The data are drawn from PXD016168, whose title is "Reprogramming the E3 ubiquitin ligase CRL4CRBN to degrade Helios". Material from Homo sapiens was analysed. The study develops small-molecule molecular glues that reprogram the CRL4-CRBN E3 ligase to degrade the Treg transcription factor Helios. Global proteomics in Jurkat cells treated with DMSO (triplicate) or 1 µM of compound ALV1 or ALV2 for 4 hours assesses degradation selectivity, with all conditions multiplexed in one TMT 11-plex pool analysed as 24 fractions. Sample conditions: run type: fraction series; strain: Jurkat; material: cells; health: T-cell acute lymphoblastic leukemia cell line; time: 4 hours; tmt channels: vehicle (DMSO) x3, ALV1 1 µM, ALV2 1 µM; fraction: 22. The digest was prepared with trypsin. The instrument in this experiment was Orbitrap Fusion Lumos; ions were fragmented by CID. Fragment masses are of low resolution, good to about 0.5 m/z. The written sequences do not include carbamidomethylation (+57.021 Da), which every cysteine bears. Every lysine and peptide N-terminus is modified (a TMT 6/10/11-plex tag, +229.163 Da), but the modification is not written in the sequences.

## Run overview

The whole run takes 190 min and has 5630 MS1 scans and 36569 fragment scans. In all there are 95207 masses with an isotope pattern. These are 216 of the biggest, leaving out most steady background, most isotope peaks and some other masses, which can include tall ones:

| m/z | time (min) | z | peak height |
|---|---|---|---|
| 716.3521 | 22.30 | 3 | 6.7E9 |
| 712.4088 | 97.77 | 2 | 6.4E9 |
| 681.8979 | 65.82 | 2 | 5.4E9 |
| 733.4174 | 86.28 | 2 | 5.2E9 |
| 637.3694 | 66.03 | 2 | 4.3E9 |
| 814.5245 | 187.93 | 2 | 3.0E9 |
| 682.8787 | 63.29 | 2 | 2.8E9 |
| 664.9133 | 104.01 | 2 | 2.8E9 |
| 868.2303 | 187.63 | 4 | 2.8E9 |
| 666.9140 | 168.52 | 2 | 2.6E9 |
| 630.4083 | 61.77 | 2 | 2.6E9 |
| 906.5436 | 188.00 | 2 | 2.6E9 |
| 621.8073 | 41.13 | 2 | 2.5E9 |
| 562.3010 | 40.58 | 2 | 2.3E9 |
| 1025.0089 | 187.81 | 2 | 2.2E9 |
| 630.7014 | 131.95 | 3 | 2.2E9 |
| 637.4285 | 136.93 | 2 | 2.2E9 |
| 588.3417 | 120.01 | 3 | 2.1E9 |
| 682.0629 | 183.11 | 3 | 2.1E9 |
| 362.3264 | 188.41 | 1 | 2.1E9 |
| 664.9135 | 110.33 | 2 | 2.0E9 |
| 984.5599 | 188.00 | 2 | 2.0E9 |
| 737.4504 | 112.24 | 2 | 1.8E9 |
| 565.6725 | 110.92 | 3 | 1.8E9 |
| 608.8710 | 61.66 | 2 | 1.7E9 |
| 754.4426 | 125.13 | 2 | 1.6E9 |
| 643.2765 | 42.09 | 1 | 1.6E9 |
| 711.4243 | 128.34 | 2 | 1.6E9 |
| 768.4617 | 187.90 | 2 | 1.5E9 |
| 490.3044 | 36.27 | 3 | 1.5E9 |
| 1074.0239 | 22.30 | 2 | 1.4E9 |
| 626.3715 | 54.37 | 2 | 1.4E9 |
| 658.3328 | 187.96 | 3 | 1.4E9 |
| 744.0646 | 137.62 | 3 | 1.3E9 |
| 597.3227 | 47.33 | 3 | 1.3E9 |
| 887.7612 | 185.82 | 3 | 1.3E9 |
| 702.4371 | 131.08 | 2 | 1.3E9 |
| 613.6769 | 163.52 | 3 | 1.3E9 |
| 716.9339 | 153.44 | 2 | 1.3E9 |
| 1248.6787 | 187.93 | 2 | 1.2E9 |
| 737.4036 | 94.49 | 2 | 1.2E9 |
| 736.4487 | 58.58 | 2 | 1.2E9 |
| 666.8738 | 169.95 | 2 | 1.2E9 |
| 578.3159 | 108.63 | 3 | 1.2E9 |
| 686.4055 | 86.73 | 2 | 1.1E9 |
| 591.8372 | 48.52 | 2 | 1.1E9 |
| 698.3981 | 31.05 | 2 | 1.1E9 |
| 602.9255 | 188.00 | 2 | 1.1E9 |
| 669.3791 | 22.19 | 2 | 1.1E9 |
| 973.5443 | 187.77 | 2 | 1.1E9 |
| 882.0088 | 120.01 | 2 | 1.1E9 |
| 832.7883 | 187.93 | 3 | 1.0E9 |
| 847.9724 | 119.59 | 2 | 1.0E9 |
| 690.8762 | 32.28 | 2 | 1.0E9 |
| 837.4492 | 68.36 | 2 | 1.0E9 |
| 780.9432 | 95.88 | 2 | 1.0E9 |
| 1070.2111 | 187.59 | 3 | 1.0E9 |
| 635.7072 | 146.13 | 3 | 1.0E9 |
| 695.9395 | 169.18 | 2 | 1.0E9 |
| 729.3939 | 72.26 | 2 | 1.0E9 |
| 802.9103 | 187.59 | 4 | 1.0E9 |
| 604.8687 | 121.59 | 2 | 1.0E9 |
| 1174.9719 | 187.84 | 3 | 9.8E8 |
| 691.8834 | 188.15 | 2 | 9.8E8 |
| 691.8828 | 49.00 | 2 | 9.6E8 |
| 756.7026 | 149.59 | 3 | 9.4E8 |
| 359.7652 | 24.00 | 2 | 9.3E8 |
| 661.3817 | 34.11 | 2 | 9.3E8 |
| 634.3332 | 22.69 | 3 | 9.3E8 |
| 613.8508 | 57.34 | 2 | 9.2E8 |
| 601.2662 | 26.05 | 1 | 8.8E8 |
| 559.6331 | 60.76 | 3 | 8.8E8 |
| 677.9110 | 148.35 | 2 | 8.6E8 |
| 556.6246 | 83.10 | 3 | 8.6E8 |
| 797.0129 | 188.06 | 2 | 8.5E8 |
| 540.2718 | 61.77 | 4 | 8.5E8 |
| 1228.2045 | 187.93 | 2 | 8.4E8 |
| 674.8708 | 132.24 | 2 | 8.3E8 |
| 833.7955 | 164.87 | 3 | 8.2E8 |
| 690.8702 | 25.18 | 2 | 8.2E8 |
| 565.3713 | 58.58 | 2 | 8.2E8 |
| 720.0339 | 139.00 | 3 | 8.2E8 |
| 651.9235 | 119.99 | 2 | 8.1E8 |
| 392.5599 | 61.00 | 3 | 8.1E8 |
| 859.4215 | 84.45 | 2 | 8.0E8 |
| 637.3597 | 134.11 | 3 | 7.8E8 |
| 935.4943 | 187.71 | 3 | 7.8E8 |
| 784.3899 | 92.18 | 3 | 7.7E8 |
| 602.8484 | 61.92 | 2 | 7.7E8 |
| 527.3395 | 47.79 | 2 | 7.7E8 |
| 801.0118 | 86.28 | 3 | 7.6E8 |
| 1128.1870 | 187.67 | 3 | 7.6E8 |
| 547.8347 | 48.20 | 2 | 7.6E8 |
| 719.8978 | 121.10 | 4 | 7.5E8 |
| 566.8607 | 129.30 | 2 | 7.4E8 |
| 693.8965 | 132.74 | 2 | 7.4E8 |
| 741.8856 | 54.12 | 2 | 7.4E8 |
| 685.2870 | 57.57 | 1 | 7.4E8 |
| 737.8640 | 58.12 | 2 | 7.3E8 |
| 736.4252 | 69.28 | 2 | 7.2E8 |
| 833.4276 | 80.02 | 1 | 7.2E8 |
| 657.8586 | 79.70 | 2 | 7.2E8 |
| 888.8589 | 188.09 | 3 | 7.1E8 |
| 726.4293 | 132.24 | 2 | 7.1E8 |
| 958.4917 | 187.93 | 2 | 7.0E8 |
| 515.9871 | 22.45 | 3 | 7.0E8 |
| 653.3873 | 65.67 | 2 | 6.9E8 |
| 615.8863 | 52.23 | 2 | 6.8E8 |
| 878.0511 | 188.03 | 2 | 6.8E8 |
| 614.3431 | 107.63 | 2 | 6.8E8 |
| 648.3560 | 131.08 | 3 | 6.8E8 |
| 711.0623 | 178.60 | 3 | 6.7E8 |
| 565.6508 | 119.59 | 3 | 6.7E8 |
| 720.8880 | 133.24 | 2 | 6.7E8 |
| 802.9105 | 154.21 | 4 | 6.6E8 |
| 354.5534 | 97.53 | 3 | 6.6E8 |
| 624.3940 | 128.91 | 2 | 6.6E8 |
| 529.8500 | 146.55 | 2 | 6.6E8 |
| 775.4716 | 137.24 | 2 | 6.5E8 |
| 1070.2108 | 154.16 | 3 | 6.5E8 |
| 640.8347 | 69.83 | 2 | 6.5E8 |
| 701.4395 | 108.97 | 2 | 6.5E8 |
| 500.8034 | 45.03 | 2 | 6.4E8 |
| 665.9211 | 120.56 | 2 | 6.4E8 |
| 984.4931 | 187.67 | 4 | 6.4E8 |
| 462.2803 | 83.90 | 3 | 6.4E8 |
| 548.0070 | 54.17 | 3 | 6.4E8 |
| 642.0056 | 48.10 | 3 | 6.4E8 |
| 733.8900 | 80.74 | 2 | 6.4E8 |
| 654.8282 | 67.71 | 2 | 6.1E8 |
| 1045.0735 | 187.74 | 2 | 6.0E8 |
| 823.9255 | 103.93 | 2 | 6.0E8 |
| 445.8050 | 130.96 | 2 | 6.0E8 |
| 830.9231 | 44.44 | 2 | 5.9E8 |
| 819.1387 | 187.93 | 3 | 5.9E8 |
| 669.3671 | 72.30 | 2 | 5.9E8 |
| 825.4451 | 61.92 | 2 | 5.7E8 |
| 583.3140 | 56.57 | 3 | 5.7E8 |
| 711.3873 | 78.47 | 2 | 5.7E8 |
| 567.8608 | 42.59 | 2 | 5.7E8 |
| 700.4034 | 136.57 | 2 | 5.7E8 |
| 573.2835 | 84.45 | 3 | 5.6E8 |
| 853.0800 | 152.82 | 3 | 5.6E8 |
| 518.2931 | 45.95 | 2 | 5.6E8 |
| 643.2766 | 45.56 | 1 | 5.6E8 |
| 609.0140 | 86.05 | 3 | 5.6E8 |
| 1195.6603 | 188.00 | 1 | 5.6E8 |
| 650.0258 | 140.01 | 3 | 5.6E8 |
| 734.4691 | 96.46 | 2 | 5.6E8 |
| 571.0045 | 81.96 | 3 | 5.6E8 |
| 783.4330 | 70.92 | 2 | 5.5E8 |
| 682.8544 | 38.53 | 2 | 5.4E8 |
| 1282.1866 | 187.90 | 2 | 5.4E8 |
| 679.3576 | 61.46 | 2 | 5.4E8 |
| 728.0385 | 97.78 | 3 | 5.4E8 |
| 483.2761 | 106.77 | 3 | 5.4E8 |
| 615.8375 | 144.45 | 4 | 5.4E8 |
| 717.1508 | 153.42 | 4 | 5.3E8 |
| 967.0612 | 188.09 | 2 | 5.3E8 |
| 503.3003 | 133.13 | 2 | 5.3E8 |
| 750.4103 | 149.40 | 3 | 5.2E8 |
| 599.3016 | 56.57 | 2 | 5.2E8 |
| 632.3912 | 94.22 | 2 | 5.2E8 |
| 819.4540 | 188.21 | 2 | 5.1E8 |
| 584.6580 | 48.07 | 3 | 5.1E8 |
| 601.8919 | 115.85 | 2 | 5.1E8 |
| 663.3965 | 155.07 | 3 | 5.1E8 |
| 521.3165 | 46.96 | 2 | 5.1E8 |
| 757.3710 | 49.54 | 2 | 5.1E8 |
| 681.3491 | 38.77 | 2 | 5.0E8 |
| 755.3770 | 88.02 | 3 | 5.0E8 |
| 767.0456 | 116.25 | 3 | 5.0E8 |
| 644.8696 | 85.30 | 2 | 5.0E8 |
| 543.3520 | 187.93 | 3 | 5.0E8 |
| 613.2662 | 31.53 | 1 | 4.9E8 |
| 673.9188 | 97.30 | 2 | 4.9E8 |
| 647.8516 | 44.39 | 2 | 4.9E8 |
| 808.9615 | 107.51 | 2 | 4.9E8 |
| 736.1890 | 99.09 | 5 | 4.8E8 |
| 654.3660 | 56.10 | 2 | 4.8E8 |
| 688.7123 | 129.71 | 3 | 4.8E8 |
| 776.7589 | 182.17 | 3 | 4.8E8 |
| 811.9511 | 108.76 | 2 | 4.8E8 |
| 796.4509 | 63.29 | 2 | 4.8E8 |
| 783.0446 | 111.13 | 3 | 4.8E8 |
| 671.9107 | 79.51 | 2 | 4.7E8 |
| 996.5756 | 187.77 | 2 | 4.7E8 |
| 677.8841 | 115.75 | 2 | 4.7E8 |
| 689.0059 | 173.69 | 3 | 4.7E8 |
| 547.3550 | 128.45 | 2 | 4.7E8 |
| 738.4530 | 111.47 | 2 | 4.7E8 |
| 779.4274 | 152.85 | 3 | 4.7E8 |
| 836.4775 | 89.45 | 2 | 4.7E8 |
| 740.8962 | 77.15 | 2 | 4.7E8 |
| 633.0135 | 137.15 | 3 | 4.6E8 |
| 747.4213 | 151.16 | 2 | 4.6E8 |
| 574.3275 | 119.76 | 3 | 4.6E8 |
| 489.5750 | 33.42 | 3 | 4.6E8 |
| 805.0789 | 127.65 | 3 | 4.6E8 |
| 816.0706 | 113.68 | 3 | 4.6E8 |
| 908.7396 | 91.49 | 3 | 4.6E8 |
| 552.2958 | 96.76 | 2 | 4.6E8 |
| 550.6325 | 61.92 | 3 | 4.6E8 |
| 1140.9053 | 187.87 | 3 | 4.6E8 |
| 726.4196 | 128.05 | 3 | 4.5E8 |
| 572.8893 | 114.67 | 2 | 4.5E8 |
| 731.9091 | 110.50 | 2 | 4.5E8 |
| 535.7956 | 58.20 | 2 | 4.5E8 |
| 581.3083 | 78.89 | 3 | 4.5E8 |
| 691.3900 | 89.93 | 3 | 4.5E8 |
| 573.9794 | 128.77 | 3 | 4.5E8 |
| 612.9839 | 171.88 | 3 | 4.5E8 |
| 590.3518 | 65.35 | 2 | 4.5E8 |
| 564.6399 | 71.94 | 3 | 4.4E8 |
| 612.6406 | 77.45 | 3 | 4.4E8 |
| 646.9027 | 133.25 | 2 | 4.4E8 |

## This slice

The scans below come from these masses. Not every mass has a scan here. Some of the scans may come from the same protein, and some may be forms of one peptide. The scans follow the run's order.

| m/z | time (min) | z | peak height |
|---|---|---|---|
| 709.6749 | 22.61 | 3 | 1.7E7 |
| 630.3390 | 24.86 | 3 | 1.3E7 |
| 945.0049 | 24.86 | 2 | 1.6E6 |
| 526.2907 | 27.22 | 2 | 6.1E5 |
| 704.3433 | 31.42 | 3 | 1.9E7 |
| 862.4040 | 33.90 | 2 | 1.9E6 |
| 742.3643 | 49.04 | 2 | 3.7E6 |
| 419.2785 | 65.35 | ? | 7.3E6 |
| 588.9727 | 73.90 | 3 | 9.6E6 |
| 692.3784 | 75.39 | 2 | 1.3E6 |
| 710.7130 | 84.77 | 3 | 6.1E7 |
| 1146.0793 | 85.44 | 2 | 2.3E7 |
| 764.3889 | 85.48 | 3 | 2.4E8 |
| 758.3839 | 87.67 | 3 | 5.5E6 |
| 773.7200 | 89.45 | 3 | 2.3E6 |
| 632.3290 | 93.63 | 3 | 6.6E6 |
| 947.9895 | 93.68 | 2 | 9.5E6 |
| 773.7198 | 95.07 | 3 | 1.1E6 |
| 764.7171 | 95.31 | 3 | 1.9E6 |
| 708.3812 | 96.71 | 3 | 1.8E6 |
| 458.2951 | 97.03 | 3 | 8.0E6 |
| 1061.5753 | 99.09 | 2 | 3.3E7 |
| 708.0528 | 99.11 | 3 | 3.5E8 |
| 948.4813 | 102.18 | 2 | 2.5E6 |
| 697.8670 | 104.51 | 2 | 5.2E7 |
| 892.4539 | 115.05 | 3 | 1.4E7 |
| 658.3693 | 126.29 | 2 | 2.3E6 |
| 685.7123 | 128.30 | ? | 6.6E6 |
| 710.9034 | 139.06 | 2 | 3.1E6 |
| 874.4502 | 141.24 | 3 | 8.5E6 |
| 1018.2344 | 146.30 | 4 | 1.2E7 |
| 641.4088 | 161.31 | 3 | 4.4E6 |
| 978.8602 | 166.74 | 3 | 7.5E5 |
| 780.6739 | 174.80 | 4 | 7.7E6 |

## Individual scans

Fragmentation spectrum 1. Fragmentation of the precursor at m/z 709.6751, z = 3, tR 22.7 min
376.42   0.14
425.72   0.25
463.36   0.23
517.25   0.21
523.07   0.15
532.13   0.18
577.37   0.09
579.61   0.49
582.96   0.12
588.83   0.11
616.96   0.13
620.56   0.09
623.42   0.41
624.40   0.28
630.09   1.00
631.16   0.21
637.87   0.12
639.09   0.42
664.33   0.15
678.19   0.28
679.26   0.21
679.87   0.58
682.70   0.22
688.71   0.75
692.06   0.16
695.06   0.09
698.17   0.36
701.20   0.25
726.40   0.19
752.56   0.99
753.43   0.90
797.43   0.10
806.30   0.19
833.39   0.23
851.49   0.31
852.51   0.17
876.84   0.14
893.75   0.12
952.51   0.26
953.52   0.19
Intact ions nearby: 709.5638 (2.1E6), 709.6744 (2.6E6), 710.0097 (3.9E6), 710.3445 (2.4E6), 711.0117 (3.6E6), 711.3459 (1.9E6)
Annotation: {"y1": 376.42, "y2": 463.36, "y3": 623.42, "y4": 752.56, "y5": 851.49, "y6": 952.51, "y9 2+": 620.56, "b3": 517.25, "b4": 664.33, "b10 2+": 639.09, "b11 2+": 688.71, "y5 isotope": 852.51, "y6 isotope": 953.52}
Shortlist:
- DGDM[Oxidation]HSSSLTVECSK - high, 99%
Source protein: TP53-binding protein 1 (TP53BP1, Q12888)

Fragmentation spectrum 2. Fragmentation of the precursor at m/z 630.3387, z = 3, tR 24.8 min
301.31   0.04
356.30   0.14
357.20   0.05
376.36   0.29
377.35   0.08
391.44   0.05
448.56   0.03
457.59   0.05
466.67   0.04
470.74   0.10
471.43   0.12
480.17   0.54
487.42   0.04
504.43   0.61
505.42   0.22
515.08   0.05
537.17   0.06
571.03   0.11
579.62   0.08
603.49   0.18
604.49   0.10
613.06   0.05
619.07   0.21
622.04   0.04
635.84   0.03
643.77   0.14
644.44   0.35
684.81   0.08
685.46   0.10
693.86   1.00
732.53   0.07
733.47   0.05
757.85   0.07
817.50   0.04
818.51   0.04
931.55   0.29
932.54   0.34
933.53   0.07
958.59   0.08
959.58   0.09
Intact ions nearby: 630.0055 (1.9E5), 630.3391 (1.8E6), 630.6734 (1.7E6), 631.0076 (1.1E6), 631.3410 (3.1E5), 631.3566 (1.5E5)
Annotation: {"y1": 376.36, "y2": 504.43, "y3": 603.49, "y4": 732.53, "y6": 958.59, "y6 2+": 480.17, "y7 2+": 537.17, "b1": 301.31, "b7": 817.50, "b8": 931.55, "b9 2+": 515.08, "b11 2+": 643.77, "y2-NH3": 487.42, "y1 isotope": 377.35, "y2 isotope": 505.42, "y3 isotope": 604.49}
Shortlist:
- APASSSSNPEEVQK - high, 99%
Source protein: Kanadaptin (SLC4A1AP, Q9BWU0)

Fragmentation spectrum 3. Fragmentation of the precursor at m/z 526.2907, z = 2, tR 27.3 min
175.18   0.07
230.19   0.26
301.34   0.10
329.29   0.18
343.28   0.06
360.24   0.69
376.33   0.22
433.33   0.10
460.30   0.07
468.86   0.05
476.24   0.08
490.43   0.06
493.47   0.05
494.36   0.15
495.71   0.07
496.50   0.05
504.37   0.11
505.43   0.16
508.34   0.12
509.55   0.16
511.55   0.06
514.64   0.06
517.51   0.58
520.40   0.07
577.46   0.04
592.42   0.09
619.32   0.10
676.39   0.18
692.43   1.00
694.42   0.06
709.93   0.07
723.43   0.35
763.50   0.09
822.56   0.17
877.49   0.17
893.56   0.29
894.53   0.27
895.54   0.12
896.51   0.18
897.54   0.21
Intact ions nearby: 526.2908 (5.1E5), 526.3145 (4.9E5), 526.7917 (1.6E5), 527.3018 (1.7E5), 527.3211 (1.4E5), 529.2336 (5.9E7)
Annotation: {"y1": 175.18, "y3": 360.24, "y6": 723.43, "b1": 329.29, "b2": 476.24, "b3": 577.46, "b4": 692.43, "b5": 763.50, "b6": 877.49, "y3-NH3": 343.28, "a1": 301.34, "parent-H2O 2+": 517.51}
Shortlist:
- VFTDANR - high, 99%
Source protein: POZ-, AT hook-, and zinc finger-containing protein 1 (PATZ1, Q9HBE1)

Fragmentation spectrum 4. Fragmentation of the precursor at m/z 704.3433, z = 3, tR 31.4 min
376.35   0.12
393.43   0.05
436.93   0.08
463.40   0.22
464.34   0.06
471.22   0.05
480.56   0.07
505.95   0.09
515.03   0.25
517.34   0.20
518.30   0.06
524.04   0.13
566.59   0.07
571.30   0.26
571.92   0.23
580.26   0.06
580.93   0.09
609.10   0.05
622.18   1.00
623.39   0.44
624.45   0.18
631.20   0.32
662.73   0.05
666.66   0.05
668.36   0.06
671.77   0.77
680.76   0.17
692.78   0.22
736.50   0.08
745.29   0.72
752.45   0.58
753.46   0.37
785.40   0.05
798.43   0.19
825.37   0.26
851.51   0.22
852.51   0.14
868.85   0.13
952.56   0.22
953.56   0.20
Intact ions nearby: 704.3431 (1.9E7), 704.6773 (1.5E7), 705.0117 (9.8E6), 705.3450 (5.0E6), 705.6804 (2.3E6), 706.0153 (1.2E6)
Relative to scan 1, this peptide measures about 16.00 Da lighter. Recurring here: that scan's b3, y1, y2, y3, y4, y5 and y6. Moved by the same mass, divided by the ion's charge: that scan's b10 2+ to 631.20, b11 2+ to 680.76.
Annotation: {"y1": 376.35, "y2": 463.40, "y3": 623.39, "y4": 752.45, "y5": 851.51, "y6": 952.56, "b3": 517.34, "b5": 785.40, "b5 2+": 393.43, "b6 2+": 436.93, "b7 2+": 480.56, "b8 2+": 524.04, "b9 2+": 580.26, "b10 2+": 631.20, "b11 2+": 680.76, "b12 2+": 745.29, "b14 2+": 868.85, "b7-H2O 2+": 471.22, "y2 isotope": 464.34, "b3 isotope": 518.30, "y3 isotope": 624.45, "y4 isotope": 753.46, "y5 isotope": 852.51}
Shortlist:
- DGDMHSSSLTVECSK - high, 99%
Source protein: TP53-binding protein 1 (TP53BP1, Q12888)

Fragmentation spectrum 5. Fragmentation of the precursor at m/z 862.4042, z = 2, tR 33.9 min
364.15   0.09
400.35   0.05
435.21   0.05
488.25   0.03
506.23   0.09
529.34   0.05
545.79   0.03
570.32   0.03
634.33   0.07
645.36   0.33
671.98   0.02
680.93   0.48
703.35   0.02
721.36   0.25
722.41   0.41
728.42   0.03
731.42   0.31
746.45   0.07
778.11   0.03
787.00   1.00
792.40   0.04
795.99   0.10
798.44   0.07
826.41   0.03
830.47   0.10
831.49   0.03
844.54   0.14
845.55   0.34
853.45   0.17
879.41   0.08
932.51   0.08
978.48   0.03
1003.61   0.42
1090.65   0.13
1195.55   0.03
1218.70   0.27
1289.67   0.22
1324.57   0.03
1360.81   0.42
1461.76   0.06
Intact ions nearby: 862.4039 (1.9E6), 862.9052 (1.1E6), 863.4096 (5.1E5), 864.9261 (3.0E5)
Annotation: {"y3": 364.15, "y4": 435.21, "y5": 506.23, "y6": 634.33, "y7": 721.36, "y8": 792.40, "y9": 879.41, "y10": 978.48, "y12": 1195.55, "y13": 1324.57, "b2": 400.35, "b3": 529.34, "b5": 746.45, "b6": 845.55, "b7": 932.51, "b8": 1003.61, "b9": 1090.65, "b10": 1218.70, "b11": 1289.67, "b12": 1360.81, "b13": 1461.76, "y5-H2O": 488.25, "y7-H2O": 703.35, "b5-H2O": 728.42, "parent-H2O 2+": 853.45}
Shortlist:
- AVEGCVSASQAATED - high, 99%
Source protein: Talin-1 (TLN1, Q9Y490)

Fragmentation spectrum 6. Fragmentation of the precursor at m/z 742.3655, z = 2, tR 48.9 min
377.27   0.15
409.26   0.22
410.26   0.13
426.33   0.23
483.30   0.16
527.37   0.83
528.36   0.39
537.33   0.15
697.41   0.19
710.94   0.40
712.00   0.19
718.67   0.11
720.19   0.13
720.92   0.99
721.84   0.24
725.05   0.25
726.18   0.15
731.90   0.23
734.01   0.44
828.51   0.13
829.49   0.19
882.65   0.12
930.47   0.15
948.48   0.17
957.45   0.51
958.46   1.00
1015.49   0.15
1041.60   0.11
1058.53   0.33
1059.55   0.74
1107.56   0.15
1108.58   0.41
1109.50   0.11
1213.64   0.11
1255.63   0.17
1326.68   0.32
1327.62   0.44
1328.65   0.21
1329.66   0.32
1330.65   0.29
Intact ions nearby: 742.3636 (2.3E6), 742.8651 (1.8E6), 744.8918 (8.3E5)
Annotation: {"y4": 426.33, "y5": 527.37, "y9": 1107.56, "b1": 377.27, "b2": 537.33, "b4": 828.51, "b5": 957.45, "b6": 1058.53, "y4-NH3": 409.26, "y8-NH3": 930.47, "b6-NH3": 1041.60, "y5 isotope": 528.36}
Shortlist:
- FCYQETPGPR - high, 99%
Source protein: Zinc finger protein 397 (ZNF397, Q8NF99) (or a close relative)

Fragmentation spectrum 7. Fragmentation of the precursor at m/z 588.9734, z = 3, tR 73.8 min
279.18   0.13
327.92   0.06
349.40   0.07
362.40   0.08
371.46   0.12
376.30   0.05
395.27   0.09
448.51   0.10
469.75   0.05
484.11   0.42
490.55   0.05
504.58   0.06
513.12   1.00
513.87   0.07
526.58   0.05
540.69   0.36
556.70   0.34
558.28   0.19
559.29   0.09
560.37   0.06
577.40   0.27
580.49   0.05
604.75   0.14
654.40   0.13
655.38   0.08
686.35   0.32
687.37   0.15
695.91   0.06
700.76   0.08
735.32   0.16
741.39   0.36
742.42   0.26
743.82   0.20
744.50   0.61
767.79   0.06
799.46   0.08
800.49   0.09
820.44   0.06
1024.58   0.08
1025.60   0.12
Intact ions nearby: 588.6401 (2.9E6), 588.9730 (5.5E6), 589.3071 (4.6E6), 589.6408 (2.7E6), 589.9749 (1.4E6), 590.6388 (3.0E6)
Annotation: {"y3": 395.27, "y4": 558.28, "y5": 686.35, "y6": 799.46, "y9": 1024.58, "y9 2+": 513.12, "y10 2+": 556.70, "b3": 654.40, "b3 2+": 327.92, "b4": 741.39, "b4 2+": 371.46, "b6 2+": 448.51, "b7 2+": 484.11, "b8 2+": 540.69, "b9 2+": 604.75, "b5-H2O": 820.44, "y4 isotope": 559.29, "y5 isotope": 687.37}
Shortlist:
- HTWSPGALQYYGR - high, 99%
Source protein: Synaptojanin-2 (SYNJ2, O15056)

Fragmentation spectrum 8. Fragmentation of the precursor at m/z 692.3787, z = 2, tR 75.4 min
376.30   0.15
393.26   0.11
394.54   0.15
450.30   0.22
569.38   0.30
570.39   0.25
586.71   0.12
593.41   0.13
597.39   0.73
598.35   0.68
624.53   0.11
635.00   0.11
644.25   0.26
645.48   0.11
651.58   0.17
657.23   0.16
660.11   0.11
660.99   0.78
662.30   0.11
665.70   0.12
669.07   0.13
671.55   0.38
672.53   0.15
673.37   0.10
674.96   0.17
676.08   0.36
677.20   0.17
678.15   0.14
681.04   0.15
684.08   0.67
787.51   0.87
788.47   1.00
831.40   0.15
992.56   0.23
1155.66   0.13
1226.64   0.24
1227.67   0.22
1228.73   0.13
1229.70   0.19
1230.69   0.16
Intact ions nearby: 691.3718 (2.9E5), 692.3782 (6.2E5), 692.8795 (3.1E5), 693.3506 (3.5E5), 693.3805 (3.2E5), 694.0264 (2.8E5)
Annotation: {"y1": 376.30, "y3": 593.41, "y5": 787.51, "y5 2+": 394.54, "b1": 393.26, "b2": 450.30, "b3": 597.39, "a3": 569.38}
Shortlist:
- YGFPPGCK - fairly high, 95%
Source protein: Xylulose kinase (XYLB, O75191)

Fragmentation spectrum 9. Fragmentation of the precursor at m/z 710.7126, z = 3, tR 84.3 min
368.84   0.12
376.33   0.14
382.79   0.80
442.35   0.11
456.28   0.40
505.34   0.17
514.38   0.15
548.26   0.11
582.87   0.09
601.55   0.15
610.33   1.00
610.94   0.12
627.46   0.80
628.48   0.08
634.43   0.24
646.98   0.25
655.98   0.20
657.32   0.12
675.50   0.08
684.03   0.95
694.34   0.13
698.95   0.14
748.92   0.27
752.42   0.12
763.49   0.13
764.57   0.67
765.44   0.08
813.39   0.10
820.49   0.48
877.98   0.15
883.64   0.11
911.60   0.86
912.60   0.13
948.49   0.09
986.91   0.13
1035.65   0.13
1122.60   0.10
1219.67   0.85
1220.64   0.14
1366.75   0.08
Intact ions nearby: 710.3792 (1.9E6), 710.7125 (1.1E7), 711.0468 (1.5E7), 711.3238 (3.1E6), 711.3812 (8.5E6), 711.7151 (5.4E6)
Annotation: {"y1": 376.33, "y2": 505.34, "y3": 634.43, "y4": 763.49, "y5": 820.49, "y6": 948.49, "y7": 1035.65, "y8": 1122.60, "y9": 1219.67, "y9 2+": 610.33, "y10": 1366.75, "y10 2+": 684.03, "y11 2+": 752.42, "b3": 514.38, "b4": 627.46, "b5": 764.57, "b6": 911.60, "b6 2+": 456.28, "b8 2+": 548.26, "b10 2+": 655.98, "b12 2+": 748.92, "b13 2+": 813.39, "b14 2+": 877.98, "y9-H2O 2+": 601.55, "b9-H2O 2+": 582.87, "b10-H2O 2+": 646.98, "a6": 883.64, "b4 isotope": 628.48, "b5 isotope": 765.44, "b6 isotope": 912.60, "y9 isotope": 1220.64}
Shortlist:
- GNLLHFPSSQGEEEK - high, 99%
Source protein: TP53-binding protein 1 (TP53BP1, Q12888)

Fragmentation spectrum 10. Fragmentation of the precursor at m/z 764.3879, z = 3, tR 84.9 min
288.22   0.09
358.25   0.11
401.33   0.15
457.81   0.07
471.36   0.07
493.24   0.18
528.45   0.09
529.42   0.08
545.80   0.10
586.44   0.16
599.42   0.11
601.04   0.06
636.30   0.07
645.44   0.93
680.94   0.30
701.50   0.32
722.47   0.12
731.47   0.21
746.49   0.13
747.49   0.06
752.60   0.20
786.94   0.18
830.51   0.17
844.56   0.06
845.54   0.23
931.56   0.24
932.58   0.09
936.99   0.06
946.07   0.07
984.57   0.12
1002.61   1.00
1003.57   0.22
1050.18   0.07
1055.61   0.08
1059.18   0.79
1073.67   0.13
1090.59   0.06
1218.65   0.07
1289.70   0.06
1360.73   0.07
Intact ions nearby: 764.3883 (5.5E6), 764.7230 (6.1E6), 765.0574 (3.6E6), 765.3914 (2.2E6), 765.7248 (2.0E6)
Compared with scan 5, this peptide measures about 567.35 Da heavier. Shared peaks include scan 5's b5, b6, b9, b10, b11 and b12. Moved by the same mass: scan 5's y3 to 931.56 (y8 here), y4 to 1002.61 (y9 here), y5 to 1073.67 (y10 here).
Annotation: {"y2": 288.22, "y3": 401.33, "y6": 701.50, "y7": 830.51, "y8": 931.56, "y9": 1002.61, "y10": 1073.67, "b5": 746.49, "b6": 845.54, "b9": 1090.59, "b10": 1218.65, "b11": 1289.70, "b12": 1360.73, "b13 2+": 731.47, "b17 2+": 946.07, "b19 2+": 1059.18, "y9-H2O": 984.57, "y10-H2O": 1055.61, "y10-H2O 2+": 528.45, "b10-H2O 2+": 601.04, "b13-H2O 2+": 722.47, "b14-H2O 2+": 786.94, "b17-H2O 2+": 936.99, "b19-H2O 2+": 1050.18, "y5 or b4": 586.44, "b5 isotope": 747.49}
Shortlist:
- AVEGCVSASQAATEDGQLLR - high, 99%
Source protein: Talin-1 (TLN1, Q9Y490)

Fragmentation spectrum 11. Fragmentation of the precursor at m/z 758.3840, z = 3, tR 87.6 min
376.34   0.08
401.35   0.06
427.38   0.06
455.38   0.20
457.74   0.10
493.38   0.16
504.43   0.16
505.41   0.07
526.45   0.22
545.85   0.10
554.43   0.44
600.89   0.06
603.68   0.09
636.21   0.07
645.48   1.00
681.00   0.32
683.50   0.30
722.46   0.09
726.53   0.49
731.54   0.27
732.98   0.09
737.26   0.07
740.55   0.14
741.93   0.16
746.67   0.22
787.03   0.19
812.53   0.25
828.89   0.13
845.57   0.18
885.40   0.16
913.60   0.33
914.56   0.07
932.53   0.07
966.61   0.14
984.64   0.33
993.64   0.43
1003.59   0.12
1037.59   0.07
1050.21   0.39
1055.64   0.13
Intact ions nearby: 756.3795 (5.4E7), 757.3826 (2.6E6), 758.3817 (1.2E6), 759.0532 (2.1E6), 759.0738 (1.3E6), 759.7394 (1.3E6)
Compared with scan 10, this peptide measures about 18.01 Da lighter. Shared peaks include scan 10's b6, b13 2+ and y3. Shifted by that mass, divided by the ion's charge: that scan's b19 2+ to 1050.21, y6 to 683.50, y7 to 812.53, y8 to 913.60, y9 to 984.64.
Annotation: {"y3": 401.35, "y6": 683.50, "y7": 812.53, "y8": 913.60, "y9": 984.64, "y10": 1055.64, "y12 2+": 636.21, "b6": 845.57, "b7": 932.53, "b8": 1003.59, "b9 2+": 545.85, "b11 2+": 645.48, "b12 2+": 681.00, "b13 2+": 731.54, "b18 2+": 993.64, "b19 2+": 1050.21, "y9-H2O": 966.61, "y10-H2O": 1037.59, "b10-H2O 2+": 600.89, "b13-H2O 2+": 722.46, "b14-H2O 2+": 787.03}
Shortlist:
- AVEGCVSASQAATED[Dehydrated]GQLLR - medium, 65%
- AVEGCVSASQAATE[Dehydrated]DGQLLR - very low, 15%
- AVEGCVSASQAAT[Dehydrated]EDGQLLR - very low, 10%
Source protein: Talin-1 (TLN1, Q9Y490)

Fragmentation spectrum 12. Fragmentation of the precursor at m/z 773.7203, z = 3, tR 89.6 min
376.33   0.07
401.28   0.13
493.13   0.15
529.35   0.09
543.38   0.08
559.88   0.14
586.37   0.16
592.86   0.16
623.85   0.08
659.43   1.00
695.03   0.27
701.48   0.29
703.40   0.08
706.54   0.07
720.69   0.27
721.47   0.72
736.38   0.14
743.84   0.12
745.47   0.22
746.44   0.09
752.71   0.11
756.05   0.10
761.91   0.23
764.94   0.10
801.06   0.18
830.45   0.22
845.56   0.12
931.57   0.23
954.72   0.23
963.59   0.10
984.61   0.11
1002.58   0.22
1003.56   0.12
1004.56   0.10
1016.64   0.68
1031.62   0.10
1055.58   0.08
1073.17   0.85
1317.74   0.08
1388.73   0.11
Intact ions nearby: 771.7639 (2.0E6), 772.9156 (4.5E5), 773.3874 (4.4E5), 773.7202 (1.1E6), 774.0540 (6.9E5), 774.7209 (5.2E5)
Relative to scan 10, the neutral mass is about 28.00 Da heavier. Recurring here: that scan's b6, y3, y6, y7, y8 and y9. Shifted by that mass, divided by the ion's charge: scan 10's b11 to 1317.74, b12 to 1388.73, b13 2+ to 745.47, b19 2+ to 1073.17.
Annotation: {"y3": 401.28, "y6": 701.48, "y7": 830.45, "y8": 931.57, "y9": 1002.58, "b6": 845.56, "b9 2+": 559.88, "b10 2+": 623.85, "b11": 1317.74, "b12": 1388.73, "b12 2+": 695.03, "b13 2+": 745.47, "b18 2+": 1016.64, "b19 2+": 1073.17, "y9-H2O": 984.61, "y10-H2O": 1055.58, "b13-H2O 2+": 736.38, "b14-H2O 2+": 801.06, "y4 or b3": 529.35, "y5 or b4": 586.37}
Shortlist:
- AVEGCVSAS[Formyl]QAATEDGQLLR - low, 50%
- AVEGCVS[Formyl]ASQAATEDGQLLR - very low, 35%
Source protein: Talin-1 (TLN1, Q9Y490)

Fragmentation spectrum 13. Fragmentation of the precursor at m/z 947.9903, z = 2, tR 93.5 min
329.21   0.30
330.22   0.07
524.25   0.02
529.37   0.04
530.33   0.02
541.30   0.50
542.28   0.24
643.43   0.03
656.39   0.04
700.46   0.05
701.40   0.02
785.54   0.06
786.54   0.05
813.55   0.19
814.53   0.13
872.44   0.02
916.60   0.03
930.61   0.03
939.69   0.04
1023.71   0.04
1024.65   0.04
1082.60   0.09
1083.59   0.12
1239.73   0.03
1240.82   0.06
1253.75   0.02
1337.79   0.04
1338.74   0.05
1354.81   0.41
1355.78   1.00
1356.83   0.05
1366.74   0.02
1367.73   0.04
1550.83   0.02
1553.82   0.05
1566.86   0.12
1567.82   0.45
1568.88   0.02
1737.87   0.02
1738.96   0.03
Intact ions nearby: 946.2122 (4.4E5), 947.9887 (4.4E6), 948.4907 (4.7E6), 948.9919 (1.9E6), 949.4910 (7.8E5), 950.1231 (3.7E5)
Annotation: {"y3": 329.21, "y5": 541.30, "y6": 656.39, "y8": 872.44, "y10": 1082.60, "y13": 1366.74, "b3": 529.37, "b4": 643.43, "b5": 700.46, "b6": 813.55, "b8": 1023.71, "b10": 1239.73, "b11": 1354.81, "b13": 1566.86, "y5-NH3": 524.25, "b11-NH3": 1337.79, "y5 isotope": 542.28, "b5 isotope": 701.40}
Shortlist:
- LGENGLPISEDPDGPR - high, 99%
Source protein: POZ-, AT hook-, and zinc finger-containing protein 1 (PATZ1, Q9HBE1)

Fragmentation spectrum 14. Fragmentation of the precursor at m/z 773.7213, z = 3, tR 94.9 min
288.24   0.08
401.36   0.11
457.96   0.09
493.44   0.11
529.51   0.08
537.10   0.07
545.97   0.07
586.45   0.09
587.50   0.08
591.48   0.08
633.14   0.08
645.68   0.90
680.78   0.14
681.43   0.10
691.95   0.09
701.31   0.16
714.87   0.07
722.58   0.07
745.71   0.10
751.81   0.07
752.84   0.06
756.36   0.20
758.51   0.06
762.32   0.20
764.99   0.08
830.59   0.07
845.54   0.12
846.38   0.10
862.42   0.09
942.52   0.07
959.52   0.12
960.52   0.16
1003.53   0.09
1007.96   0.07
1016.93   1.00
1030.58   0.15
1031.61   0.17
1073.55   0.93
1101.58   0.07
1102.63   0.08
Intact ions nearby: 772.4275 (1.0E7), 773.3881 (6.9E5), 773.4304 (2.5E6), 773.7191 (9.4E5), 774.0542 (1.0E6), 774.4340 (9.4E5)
Compared with scan 10, the neutral mass is about 28.00 Da heavier. Recurring here: scan 10's b6, y2, y3, y6 and y7. Moved by the same mass, divided by the ion's charge: scan 10's b13 2+ to 745.71, y8 to 959.52, y9 to 1030.58, y10 to 1101.58.
Annotation: {"y2": 288.24, "y3": 401.36, "y5": 586.45, "y6": 701.31, "y7": 830.59, "y8": 959.52, "y9": 1030.58, "y10": 1101.58, "b6": 845.54, "b8": 1003.53, "b9 2+": 545.97, "b11 2+": 645.68, "b12 2+": 680.78, "b13 2+": 745.71, "b18 2+": 1016.93, "y8-NH3": 942.52, "y4 or b3": 529.51}
Shortlist:
- AVEGCVSASQAAT[Formyl]EDGQLLR - fairly high, 90%
Source protein: Talin-1 (TLN1, Q9Y490)

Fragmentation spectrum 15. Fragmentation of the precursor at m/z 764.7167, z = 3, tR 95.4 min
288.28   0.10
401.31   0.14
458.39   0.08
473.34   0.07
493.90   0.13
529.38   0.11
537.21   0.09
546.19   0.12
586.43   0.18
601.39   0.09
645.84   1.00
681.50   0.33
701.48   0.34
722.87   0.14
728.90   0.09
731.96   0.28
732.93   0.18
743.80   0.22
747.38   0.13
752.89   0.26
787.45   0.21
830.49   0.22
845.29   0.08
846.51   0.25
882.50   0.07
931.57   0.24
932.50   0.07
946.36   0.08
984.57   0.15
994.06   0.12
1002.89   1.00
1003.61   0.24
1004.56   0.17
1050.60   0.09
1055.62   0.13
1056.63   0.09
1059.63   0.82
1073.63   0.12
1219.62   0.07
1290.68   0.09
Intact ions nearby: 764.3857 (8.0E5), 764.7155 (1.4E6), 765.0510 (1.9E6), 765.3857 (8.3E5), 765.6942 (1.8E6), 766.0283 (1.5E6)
Annotation: {"y2": 288.28, "y3": 401.31, "y6": 701.48, "y7": 830.49, "y8": 931.57, "y10": 1073.63, "b7": 932.50, "b8": 1003.61, "b10": 1219.62, "b11": 1290.68, "b13 2+": 731.96, "b18 2+": 1002.89, "b19 2+": 1059.63, "y9-H2O": 984.57, "y10-H2O": 1055.62, "b10-H2O 2+": 601.39, "b13-H2O 2+": 722.87, "b14-H2O 2+": 787.45, "b18-H2O 2+": 994.06, "b19-H2O 2+": 1050.60, "y4 or b3": 529.38, "y5 or b4": 586.43, "b8 isotope": 1004.56, "y10-H2O isotope": 1056.63}
Shortlist:
- AVEGCVSASQ[Deamidated]AATEDGQLLR - low, 45%
Source protein: Talin-1 (TLN1, Q9Y490), if the peptide is right

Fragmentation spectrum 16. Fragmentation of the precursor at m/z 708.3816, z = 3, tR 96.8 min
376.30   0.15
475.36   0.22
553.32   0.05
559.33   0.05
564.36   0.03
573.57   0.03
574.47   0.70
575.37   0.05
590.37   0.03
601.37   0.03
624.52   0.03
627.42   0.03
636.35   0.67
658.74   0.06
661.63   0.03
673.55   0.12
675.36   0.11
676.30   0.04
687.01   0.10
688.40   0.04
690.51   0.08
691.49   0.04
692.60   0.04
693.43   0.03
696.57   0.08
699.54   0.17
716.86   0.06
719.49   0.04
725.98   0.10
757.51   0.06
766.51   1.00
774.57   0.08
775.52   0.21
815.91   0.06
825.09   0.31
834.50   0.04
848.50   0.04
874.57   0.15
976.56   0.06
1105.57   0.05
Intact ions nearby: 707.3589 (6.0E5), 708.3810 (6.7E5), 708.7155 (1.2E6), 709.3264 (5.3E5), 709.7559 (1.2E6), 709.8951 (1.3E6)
Annotation: {"y1": 376.30, "y2": 475.36, "y3": 574.47, "y4": 673.55, "y5": 774.57, "b4": 590.37, "b5": 719.49, "b6": 848.50, "b7": 976.56, "b8": 1105.57, "b8 2+": 553.32, "b10 2+": 675.36, "b11 2+": 725.98, "b12 2+": 775.52, "b13 2+": 825.09, "b14 2+": 874.57, "y5-NH3": 757.51, "b11-H2O 2+": 716.86, "b12-H2O 2+": 766.51, "b13-H2O 2+": 815.91, "y3 isotope": 575.37}
Shortlist:
- AAAFEEQEN[Deamidated]ETVVVK - fairly high, 95%
Source protein: Talin-1 (TLN1, Q9Y490)

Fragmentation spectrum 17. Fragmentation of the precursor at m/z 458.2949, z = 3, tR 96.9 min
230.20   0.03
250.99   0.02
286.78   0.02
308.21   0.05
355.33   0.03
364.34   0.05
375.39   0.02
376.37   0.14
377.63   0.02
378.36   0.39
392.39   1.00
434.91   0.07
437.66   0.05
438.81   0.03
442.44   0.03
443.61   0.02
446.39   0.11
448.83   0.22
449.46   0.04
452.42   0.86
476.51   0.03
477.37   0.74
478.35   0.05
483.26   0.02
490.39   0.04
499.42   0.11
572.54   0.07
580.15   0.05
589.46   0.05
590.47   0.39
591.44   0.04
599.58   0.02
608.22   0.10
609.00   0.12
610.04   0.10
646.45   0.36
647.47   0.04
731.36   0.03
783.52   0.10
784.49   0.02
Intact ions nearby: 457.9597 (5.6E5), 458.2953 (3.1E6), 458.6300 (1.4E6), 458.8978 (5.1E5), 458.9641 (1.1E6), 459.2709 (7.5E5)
Annotation: {"y1": 376.37, "y2": 477.37, "y3": 590.47, "y4 2+": 364.34, "y5": 784.49, "b2": 442.44, "b3": 589.46, "b4": 646.45, "b5": 783.52, "b5 2+": 392.39, "b6 2+": 448.83, "b7 2+": 499.42, "y3-H2O": 572.54, "y4-H2O 2+": 355.33, "b7-H2O 2+": 490.39, "parent-H2O 3+": 452.42, "y2 isotope": 478.35, "y3 isotope": 591.44, "b4 isotope": 647.47}
Shortlist:
- VLFGHLTK - high, 99%
Source protein: Rho GTPase-activating protein 15 (ARHGAP15, Q53QZ3)

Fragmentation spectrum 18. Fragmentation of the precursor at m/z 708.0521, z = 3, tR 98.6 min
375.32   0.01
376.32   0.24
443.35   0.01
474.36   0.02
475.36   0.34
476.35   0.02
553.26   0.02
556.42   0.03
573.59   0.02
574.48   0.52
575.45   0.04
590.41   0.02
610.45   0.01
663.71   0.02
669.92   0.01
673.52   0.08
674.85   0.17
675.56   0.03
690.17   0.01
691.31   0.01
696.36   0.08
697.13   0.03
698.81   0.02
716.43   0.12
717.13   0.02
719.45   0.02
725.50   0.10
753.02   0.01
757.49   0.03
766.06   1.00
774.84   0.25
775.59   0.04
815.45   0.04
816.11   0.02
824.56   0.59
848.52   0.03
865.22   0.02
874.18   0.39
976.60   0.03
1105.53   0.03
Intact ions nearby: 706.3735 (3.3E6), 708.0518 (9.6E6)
Relative to scan 16, this peptide measures about 0.99 Da lighter. The peaks in common include that scan's b7, b8, b11 2+, b14 2+, y1, y2, y3 and y4.
Annotation: {"y1": 376.32, "y2": 475.36, "y3": 574.48, "y4": 673.52, "b3": 443.35, "b4": 590.41, "b5": 719.45, "b6": 848.52, "b7": 976.60, "b8": 1105.53, "b10 2+": 674.85, "b11 2+": 725.50, "b12 2+": 774.84, "b13 2+": 824.56, "b14 2+": 874.18, "y3-H2O": 556.42, "b11-H2O 2+": 716.43, "b12-H2O 2+": 766.06, "b13-H2O 2+": 815.45, "b14-H2O 2+": 865.22, "y2 isotope": 476.35, "y3 isotope": 575.45}
Shortlist:
- AAAFEEQENETVVVK - high, 99%
Source protein: Talin-1 (TLN1, Q9Y490)

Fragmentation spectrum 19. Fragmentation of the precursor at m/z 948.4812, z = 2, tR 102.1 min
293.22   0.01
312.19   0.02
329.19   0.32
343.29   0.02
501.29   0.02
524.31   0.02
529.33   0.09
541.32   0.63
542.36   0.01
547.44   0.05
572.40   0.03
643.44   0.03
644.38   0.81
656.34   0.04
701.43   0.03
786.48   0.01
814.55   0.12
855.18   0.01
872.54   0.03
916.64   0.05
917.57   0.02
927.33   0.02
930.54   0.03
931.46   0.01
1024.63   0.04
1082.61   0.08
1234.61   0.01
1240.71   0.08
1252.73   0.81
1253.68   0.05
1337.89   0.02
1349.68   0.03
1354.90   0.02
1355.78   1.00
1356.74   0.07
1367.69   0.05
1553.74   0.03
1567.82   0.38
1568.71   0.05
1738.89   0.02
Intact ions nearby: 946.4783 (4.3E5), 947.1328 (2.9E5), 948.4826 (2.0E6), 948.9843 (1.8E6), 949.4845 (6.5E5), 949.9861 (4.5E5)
Compared with scan 13, this peptide measures about 0.98 Da heavier. Shared peaks include that scan's b3, y3, y5, y6, y8 and y10.
Annotation: {"y3": 329.19, "y5": 541.32, "y6": 656.34, "y8": 872.54, "y10": 1082.61, "y12": 1252.73, "y13": 1367.69, "y15": 1553.74, "b1": 343.29, "b3": 529.33, "b4": 644.38, "b5": 701.43, "b6": 814.55, "b8": 1024.63, "b10": 1240.71, "b11": 1355.78, "b13": 1567.82, "y3-NH3": 312.19, "y5-NH3": 524.31, "y12-H2O": 1234.61, "y13-H2O": 1349.68, "b11-H2O": 1337.89, "a3": 501.29, "a6": 786.48, "y5 isotope": 542.36, "y12 isotope": 1253.68, "b11 isotope": 1356.74, "b13 isotope": 1568.71}
Shortlist:
- LGEN[Deamidated]GLPISEDPDGPR - high, 99%
Source protein: POZ-, AT hook-, and zinc finger-containing protein 1 (PATZ1, Q9HBE1)

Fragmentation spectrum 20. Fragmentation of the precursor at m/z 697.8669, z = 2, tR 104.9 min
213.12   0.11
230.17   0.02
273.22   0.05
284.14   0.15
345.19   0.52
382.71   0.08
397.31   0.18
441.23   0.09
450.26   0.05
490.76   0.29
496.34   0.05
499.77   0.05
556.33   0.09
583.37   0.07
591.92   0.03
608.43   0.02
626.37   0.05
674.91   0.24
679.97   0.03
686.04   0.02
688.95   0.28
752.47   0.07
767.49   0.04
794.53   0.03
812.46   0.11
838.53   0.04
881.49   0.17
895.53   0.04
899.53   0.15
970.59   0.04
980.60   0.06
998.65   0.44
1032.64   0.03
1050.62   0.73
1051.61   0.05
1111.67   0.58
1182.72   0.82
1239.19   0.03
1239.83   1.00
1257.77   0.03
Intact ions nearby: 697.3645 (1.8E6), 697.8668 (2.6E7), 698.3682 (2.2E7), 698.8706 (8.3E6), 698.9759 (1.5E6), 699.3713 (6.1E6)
Annotation: {"y2": 213.12, "y3": 284.14, "y4": 397.31, "y5": 496.34, "y6": 583.37, "y10": 1050.62, "b1": 345.19, "b4": 626.37, "b5": 812.46, "b6": 899.53, "b7": 998.65, "b8": 1111.67, "b9": 1182.72, "b10": 1239.83, "y8-H2O": 838.53, "y10-H2O": 1032.64, "b4-H2O": 608.43, "b5-H2O": 794.53, "b6-H2O": 881.49, "b7-H2O": 980.60, "a7": 970.59, "parent-H2O 2+": 688.95, "y10 isotope": 1051.61}
Shortlist:
- DPPSWSVLAGH - high, 99%
Source protein: Talin-1 (TLN1, Q9Y490)

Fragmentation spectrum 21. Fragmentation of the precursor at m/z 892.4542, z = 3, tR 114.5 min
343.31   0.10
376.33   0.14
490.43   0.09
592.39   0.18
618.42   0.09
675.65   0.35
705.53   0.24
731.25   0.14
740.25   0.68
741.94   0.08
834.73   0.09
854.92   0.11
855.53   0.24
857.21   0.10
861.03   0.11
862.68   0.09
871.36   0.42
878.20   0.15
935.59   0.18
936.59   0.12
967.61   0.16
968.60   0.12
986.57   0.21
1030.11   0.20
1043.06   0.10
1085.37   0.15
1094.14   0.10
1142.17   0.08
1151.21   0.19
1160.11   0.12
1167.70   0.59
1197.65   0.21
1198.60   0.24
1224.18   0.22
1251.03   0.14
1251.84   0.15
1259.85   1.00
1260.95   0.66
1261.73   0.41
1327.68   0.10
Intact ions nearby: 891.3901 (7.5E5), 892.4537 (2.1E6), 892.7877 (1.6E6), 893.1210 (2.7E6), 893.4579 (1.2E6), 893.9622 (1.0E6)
Annotation: {"y1": 376.33, "y3": 592.39, "y4": 705.53, "y6": 935.59, "y9 2+": 675.65, "y10 2+": 740.25, "y12 2+": 854.92, "b1": 343.31, "b2": 490.43, "b3": 618.42, "b6": 967.61, "b8": 1197.65, "b10 2+": 741.94, "b12 2+": 871.36, "y6 isotope": 936.59}
Shortlist:
- LFQGYETEEREETELSEK - high, 99%
Source protein: Male-specific lethal 1 homolog (MSL1, Q68DK7)

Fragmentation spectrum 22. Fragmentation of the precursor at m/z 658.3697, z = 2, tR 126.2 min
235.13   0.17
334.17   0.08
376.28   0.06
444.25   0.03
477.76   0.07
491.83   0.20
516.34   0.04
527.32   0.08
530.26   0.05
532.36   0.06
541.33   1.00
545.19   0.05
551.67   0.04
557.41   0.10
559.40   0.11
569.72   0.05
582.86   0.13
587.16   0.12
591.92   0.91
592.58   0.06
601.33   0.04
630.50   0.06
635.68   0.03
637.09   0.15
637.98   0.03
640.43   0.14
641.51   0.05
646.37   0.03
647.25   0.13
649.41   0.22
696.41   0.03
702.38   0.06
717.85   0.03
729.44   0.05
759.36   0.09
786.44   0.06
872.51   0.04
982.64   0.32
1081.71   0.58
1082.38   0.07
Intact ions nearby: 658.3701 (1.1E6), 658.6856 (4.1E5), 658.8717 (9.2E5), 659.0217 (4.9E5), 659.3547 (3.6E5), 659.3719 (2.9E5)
Annotation: -
Shortlist: none found

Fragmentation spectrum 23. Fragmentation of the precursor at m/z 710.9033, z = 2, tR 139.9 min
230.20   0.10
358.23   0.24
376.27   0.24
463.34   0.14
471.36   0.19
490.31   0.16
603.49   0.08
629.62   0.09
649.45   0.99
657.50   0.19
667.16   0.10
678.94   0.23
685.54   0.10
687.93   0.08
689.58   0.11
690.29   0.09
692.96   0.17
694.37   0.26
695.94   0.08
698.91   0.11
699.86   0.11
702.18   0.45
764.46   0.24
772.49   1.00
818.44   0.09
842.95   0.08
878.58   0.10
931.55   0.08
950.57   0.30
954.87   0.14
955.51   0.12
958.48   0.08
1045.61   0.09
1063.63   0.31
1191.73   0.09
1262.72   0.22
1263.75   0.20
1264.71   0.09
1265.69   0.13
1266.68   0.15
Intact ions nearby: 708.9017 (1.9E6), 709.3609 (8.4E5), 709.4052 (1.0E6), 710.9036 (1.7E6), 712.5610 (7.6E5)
Annotation: {"y1": 376.27, "y2": 463.34, "y3": 649.45, "y4": 764.46, "y5": 950.57, "y6": 1063.63, "b1": 358.23, "b2": 471.36, "b3": 657.50, "b4": 772.49, "b5": 958.48, "b6": 1045.61, "parent-H2O 2+": 702.18}
Shortlist:
- QLWDWSK - high, 99%
Source protein: Insulin receptor (INSR, P06213)

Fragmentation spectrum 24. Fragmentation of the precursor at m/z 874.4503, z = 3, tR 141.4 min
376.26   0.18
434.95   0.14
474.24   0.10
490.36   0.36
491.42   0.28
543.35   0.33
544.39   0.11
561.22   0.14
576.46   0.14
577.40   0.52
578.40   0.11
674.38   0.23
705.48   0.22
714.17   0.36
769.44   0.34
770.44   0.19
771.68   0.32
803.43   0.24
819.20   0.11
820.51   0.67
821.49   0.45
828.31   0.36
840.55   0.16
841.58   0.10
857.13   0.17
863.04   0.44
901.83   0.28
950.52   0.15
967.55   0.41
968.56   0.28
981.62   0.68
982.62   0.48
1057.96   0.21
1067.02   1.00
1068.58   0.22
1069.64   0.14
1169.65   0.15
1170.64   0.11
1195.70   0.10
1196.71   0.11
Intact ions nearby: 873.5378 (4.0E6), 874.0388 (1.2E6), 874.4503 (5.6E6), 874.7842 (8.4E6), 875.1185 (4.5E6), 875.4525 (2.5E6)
Annotation: {"y1": 376.26, "y2": 490.36, "y3": 577.40, "y4": 705.48, "y5": 820.51, "y6": 967.55, "y8": 1195.70, "b3": 543.35, "b5": 769.44, "b6 2+": 434.95, "b7": 981.62, "b8": 1068.58, "b9": 1169.65, "b11 2+": 714.17, "b12 2+": 771.68, "b13 2+": 828.31, "b14 2+": 901.83, "y5-NH3": 803.43, "b9-H2O 2+": 576.46, "b13-H2O 2+": 819.20, "a6": 840.55, "b3 isotope": 544.39, "y3 isotope": 578.40, "b5 isotope": 770.44, "y5 isotope": 821.49, "y6 isotope": 968.56, "b7 isotope": 982.62, "b8 isotope": 1069.64, "b9 isotope": 1170.64}
Shortlist:
- SPEPEVLSTQEDLFDQSNK - high, 99%
Source protein: TP53-binding protein 1 (TP53BP1, Q12888)

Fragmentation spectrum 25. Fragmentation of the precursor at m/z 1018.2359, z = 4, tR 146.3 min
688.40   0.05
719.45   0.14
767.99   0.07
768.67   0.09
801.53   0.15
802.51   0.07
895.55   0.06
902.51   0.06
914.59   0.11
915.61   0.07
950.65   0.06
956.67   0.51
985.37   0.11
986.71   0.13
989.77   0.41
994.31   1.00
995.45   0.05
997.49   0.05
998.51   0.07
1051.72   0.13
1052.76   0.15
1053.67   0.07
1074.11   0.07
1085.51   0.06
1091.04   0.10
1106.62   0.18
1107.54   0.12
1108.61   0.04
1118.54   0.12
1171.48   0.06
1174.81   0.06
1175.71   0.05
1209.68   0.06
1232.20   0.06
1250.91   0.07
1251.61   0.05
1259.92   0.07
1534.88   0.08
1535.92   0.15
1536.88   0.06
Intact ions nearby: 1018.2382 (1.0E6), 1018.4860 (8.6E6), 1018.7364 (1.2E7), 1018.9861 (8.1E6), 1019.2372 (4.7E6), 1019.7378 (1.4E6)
Annotation: {"y6": 688.40, "y7": 801.53, "y8": 914.59, "y9": 1051.72, "y14": 1534.88, "y14 2+": 767.99, "y19 2+": 997.49, "b5": 719.45, "b20 2+": 1174.81, "b17-H3PO4 2+": 989.77, "y7 isotope": 802.51, "y8 isotope": 915.61}
Shortlist:
- TVSSDGCSTPS[Phospho]REEGGCSLASTPATTLHLLQLSGQR - very low, 15%
- TVSSDGCSTPSREEGGCSLAST[Phospho]PATTLHLLQLSGQR - very low, 15%
- TVSSDGCS[Phospho]TPSREEGGCSLASTPATTLHLLQLSGQR - very low, 10%
- TVSSDGCSTPSREEGGCS[Phospho]LASTPATTLHLLQLSGQR - very low, 10%
Source protein: TP53-binding protein 1 (TP53BP1, Q12888), if the peptide is right

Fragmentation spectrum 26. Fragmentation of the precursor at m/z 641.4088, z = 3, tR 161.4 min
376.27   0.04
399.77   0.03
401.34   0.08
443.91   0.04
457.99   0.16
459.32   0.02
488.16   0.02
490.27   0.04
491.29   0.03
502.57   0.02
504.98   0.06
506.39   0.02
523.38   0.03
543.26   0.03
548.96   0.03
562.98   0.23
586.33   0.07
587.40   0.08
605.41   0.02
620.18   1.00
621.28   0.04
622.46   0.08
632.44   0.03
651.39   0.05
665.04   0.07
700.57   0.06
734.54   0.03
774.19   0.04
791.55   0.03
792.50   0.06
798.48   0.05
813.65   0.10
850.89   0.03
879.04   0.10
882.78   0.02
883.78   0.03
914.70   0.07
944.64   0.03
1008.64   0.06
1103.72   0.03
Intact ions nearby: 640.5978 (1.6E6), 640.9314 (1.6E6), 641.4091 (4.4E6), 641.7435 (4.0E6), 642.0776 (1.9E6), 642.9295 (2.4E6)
Annotation: {"y1": 376.27, "y2": 523.38, "y4": 651.39, "y5": 798.48, "y5 2+": 399.77, "y7": 1008.64, "y7 2+": 504.98, "b1": 587.40, "b2": 700.57, "b3 2+": 401.34, "b4": 914.70, "b4 2+": 457.99, "b6 2+": 562.98, "b8 2+": 665.04, "b10 2+": 774.19}
Shortlist:
- KLTLPLFGAM[Oxidation]K - high, 99%
Source protein: Kanadaptin (SLC4A1AP, Q9BWU0)

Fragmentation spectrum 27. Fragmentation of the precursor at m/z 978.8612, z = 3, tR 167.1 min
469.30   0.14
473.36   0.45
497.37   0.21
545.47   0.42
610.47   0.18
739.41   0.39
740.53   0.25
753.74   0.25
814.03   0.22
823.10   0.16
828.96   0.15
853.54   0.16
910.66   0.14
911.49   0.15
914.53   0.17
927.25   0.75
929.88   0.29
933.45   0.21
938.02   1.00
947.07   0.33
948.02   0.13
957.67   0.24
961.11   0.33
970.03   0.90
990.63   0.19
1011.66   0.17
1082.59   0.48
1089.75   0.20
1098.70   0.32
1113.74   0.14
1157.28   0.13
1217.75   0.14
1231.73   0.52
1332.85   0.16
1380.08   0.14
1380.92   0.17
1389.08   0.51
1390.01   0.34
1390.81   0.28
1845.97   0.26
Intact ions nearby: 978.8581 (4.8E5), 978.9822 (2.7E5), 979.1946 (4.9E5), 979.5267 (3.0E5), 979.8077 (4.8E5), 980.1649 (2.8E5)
Annotation: {"y2": 473.36, "y4": 990.63, "y5": 1089.75, "y5 2+": 545.47, "y7": 1332.85, "y9 2+": 814.03, "y11 2+": 927.25, "y14 2+": 1098.70, "b3": 497.37, "b4": 610.47, "b5": 739.41, "b6": 853.54, "b8": 1082.59, "b14": 1845.97, "b17 2+": 1231.73, "b14-H2O 2+": 914.53, "a3": 469.30}
Shortlist:
- D[Dehydrated]GLLENQTPEFFQDVCKPK - fairly high, 85%
Source protein: Fatty acid synthase (FASN, P49327)

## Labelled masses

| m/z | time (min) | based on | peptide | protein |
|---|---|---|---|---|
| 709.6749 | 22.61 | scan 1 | DGDM[Oxidation]HSSSLTVECSK | TP53BP1 |
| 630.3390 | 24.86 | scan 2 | APASSSSNPEEVQK | SLC4A1AP |
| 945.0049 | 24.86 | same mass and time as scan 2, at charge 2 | APASSSSNPEEVQK | SLC4A1AP |
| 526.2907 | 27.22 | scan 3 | VFTDANR | PATZ1 |
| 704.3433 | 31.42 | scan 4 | DGDMHSSSLTVECSK | TP53BP1 |
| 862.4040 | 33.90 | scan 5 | AVEGCVSASQAATED | TLN1 |
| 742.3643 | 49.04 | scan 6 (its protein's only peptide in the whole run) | FCYQETPGPR | ZNF397 (or a close relative) (rests on one peptide) |
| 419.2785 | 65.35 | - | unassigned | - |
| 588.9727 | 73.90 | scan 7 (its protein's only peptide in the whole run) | HTWSPGALQYYGR | SYNJ2 (rests on one peptide) |
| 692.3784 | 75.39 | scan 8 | YGFPPGCK | XYLB |
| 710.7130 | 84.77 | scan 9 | GNLLHFPSSQGEEEK | TP53BP1 |
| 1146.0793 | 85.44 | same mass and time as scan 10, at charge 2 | AVEGCVSASQAATEDGQLLR | TLN1 |
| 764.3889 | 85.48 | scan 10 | AVEGCVSASQAATEDGQLLR | TLN1 |
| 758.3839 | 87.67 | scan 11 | AVEGCVSASQAATED[Dehydrated]GQLLR (site uncertain) | TLN1 |
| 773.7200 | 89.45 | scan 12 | AVEGCVSAS[Formyl]QAATEDGQLLR (site uncertain) | TLN1 |
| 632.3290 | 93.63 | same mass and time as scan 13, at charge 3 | LGENGLPISEDPDGPR | PATZ1 |
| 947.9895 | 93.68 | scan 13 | LGENGLPISEDPDGPR | PATZ1 |
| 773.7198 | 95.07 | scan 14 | AVEGCVSASQAAT[Formyl]EDGQLLR | TLN1 |
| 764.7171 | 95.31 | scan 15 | AVEGCVSASQ[Deamidated]AATEDGQLLR (only a guess) | TLN1, if the peptide is right |
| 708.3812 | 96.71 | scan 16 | AAAFEEQEN[Deamidated]ETVVVK | TLN1 |
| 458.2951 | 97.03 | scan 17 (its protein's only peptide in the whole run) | VLFGHLTK | ARHGAP15 (rests on one peptide) |
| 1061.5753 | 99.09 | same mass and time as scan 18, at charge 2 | AAAFEEQENETVVVK | TLN1 |
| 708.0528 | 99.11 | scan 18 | AAAFEEQENETVVVK | TLN1 |
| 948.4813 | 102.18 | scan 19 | LGEN[Deamidated]GLPISEDPDGPR | PATZ1 |
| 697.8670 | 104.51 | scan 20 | DPPSWSVLAGH | TLN1 |
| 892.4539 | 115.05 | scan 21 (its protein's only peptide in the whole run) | LFQGYETEEREETELSEK | MSL1 (rests on one peptide) |
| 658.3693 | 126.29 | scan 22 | unassigned | - |
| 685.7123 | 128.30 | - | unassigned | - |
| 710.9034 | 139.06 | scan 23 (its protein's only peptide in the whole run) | QLWDWSK | INSR (rests on one peptide) |
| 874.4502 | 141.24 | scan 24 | SPEPEVLSTQEDLFDQSNK | TP53BP1 |
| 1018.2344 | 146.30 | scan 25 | TVSSDGCSTPS[Phospho]REEGGCSLASTPATTLHLLQLSGQR (only a guess) | TP53BP1, if the peptide is right |
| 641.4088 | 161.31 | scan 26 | KLTLPLFGAM[Oxidation]K | SLC4A1AP |
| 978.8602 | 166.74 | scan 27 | D[Dehydrated]GLLENQTPEFFQDVCKPK | FASN |
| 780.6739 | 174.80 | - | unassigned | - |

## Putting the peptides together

- Scans 1, 4, 9 and 24: 3 peptides of TP53-binding protein 1 (TP53BP1, Q12888). These scans cover residues 294-312, 477-491 and 1060-1074 of its 1972 residues. Scan 25 may belong here too.
- Scans 2 and 26: 2 peptides of Kanadaptin (SLC4A1AP, Q9BWU0). These scans cover residues 35-48 and 548-558 of its 742 residues.
- Scans 3, 13 and 19: 2 peptides of POZ-, AT hook-, and zinc finger-containing protein 1 (PATZ1, Q9HBE1). These scans cover residues 300-306 and 331-346 of its 687 residues.
- Scans 5, 10, 11, 12, 14, 16, 18 and 20: 4 peptides of Talin-1 (TLN1, Q9Y490). These scans cover residues 746-765, 1626-1636 and 2477-2491 of its 2541 residues. Scan 15 may belong here too.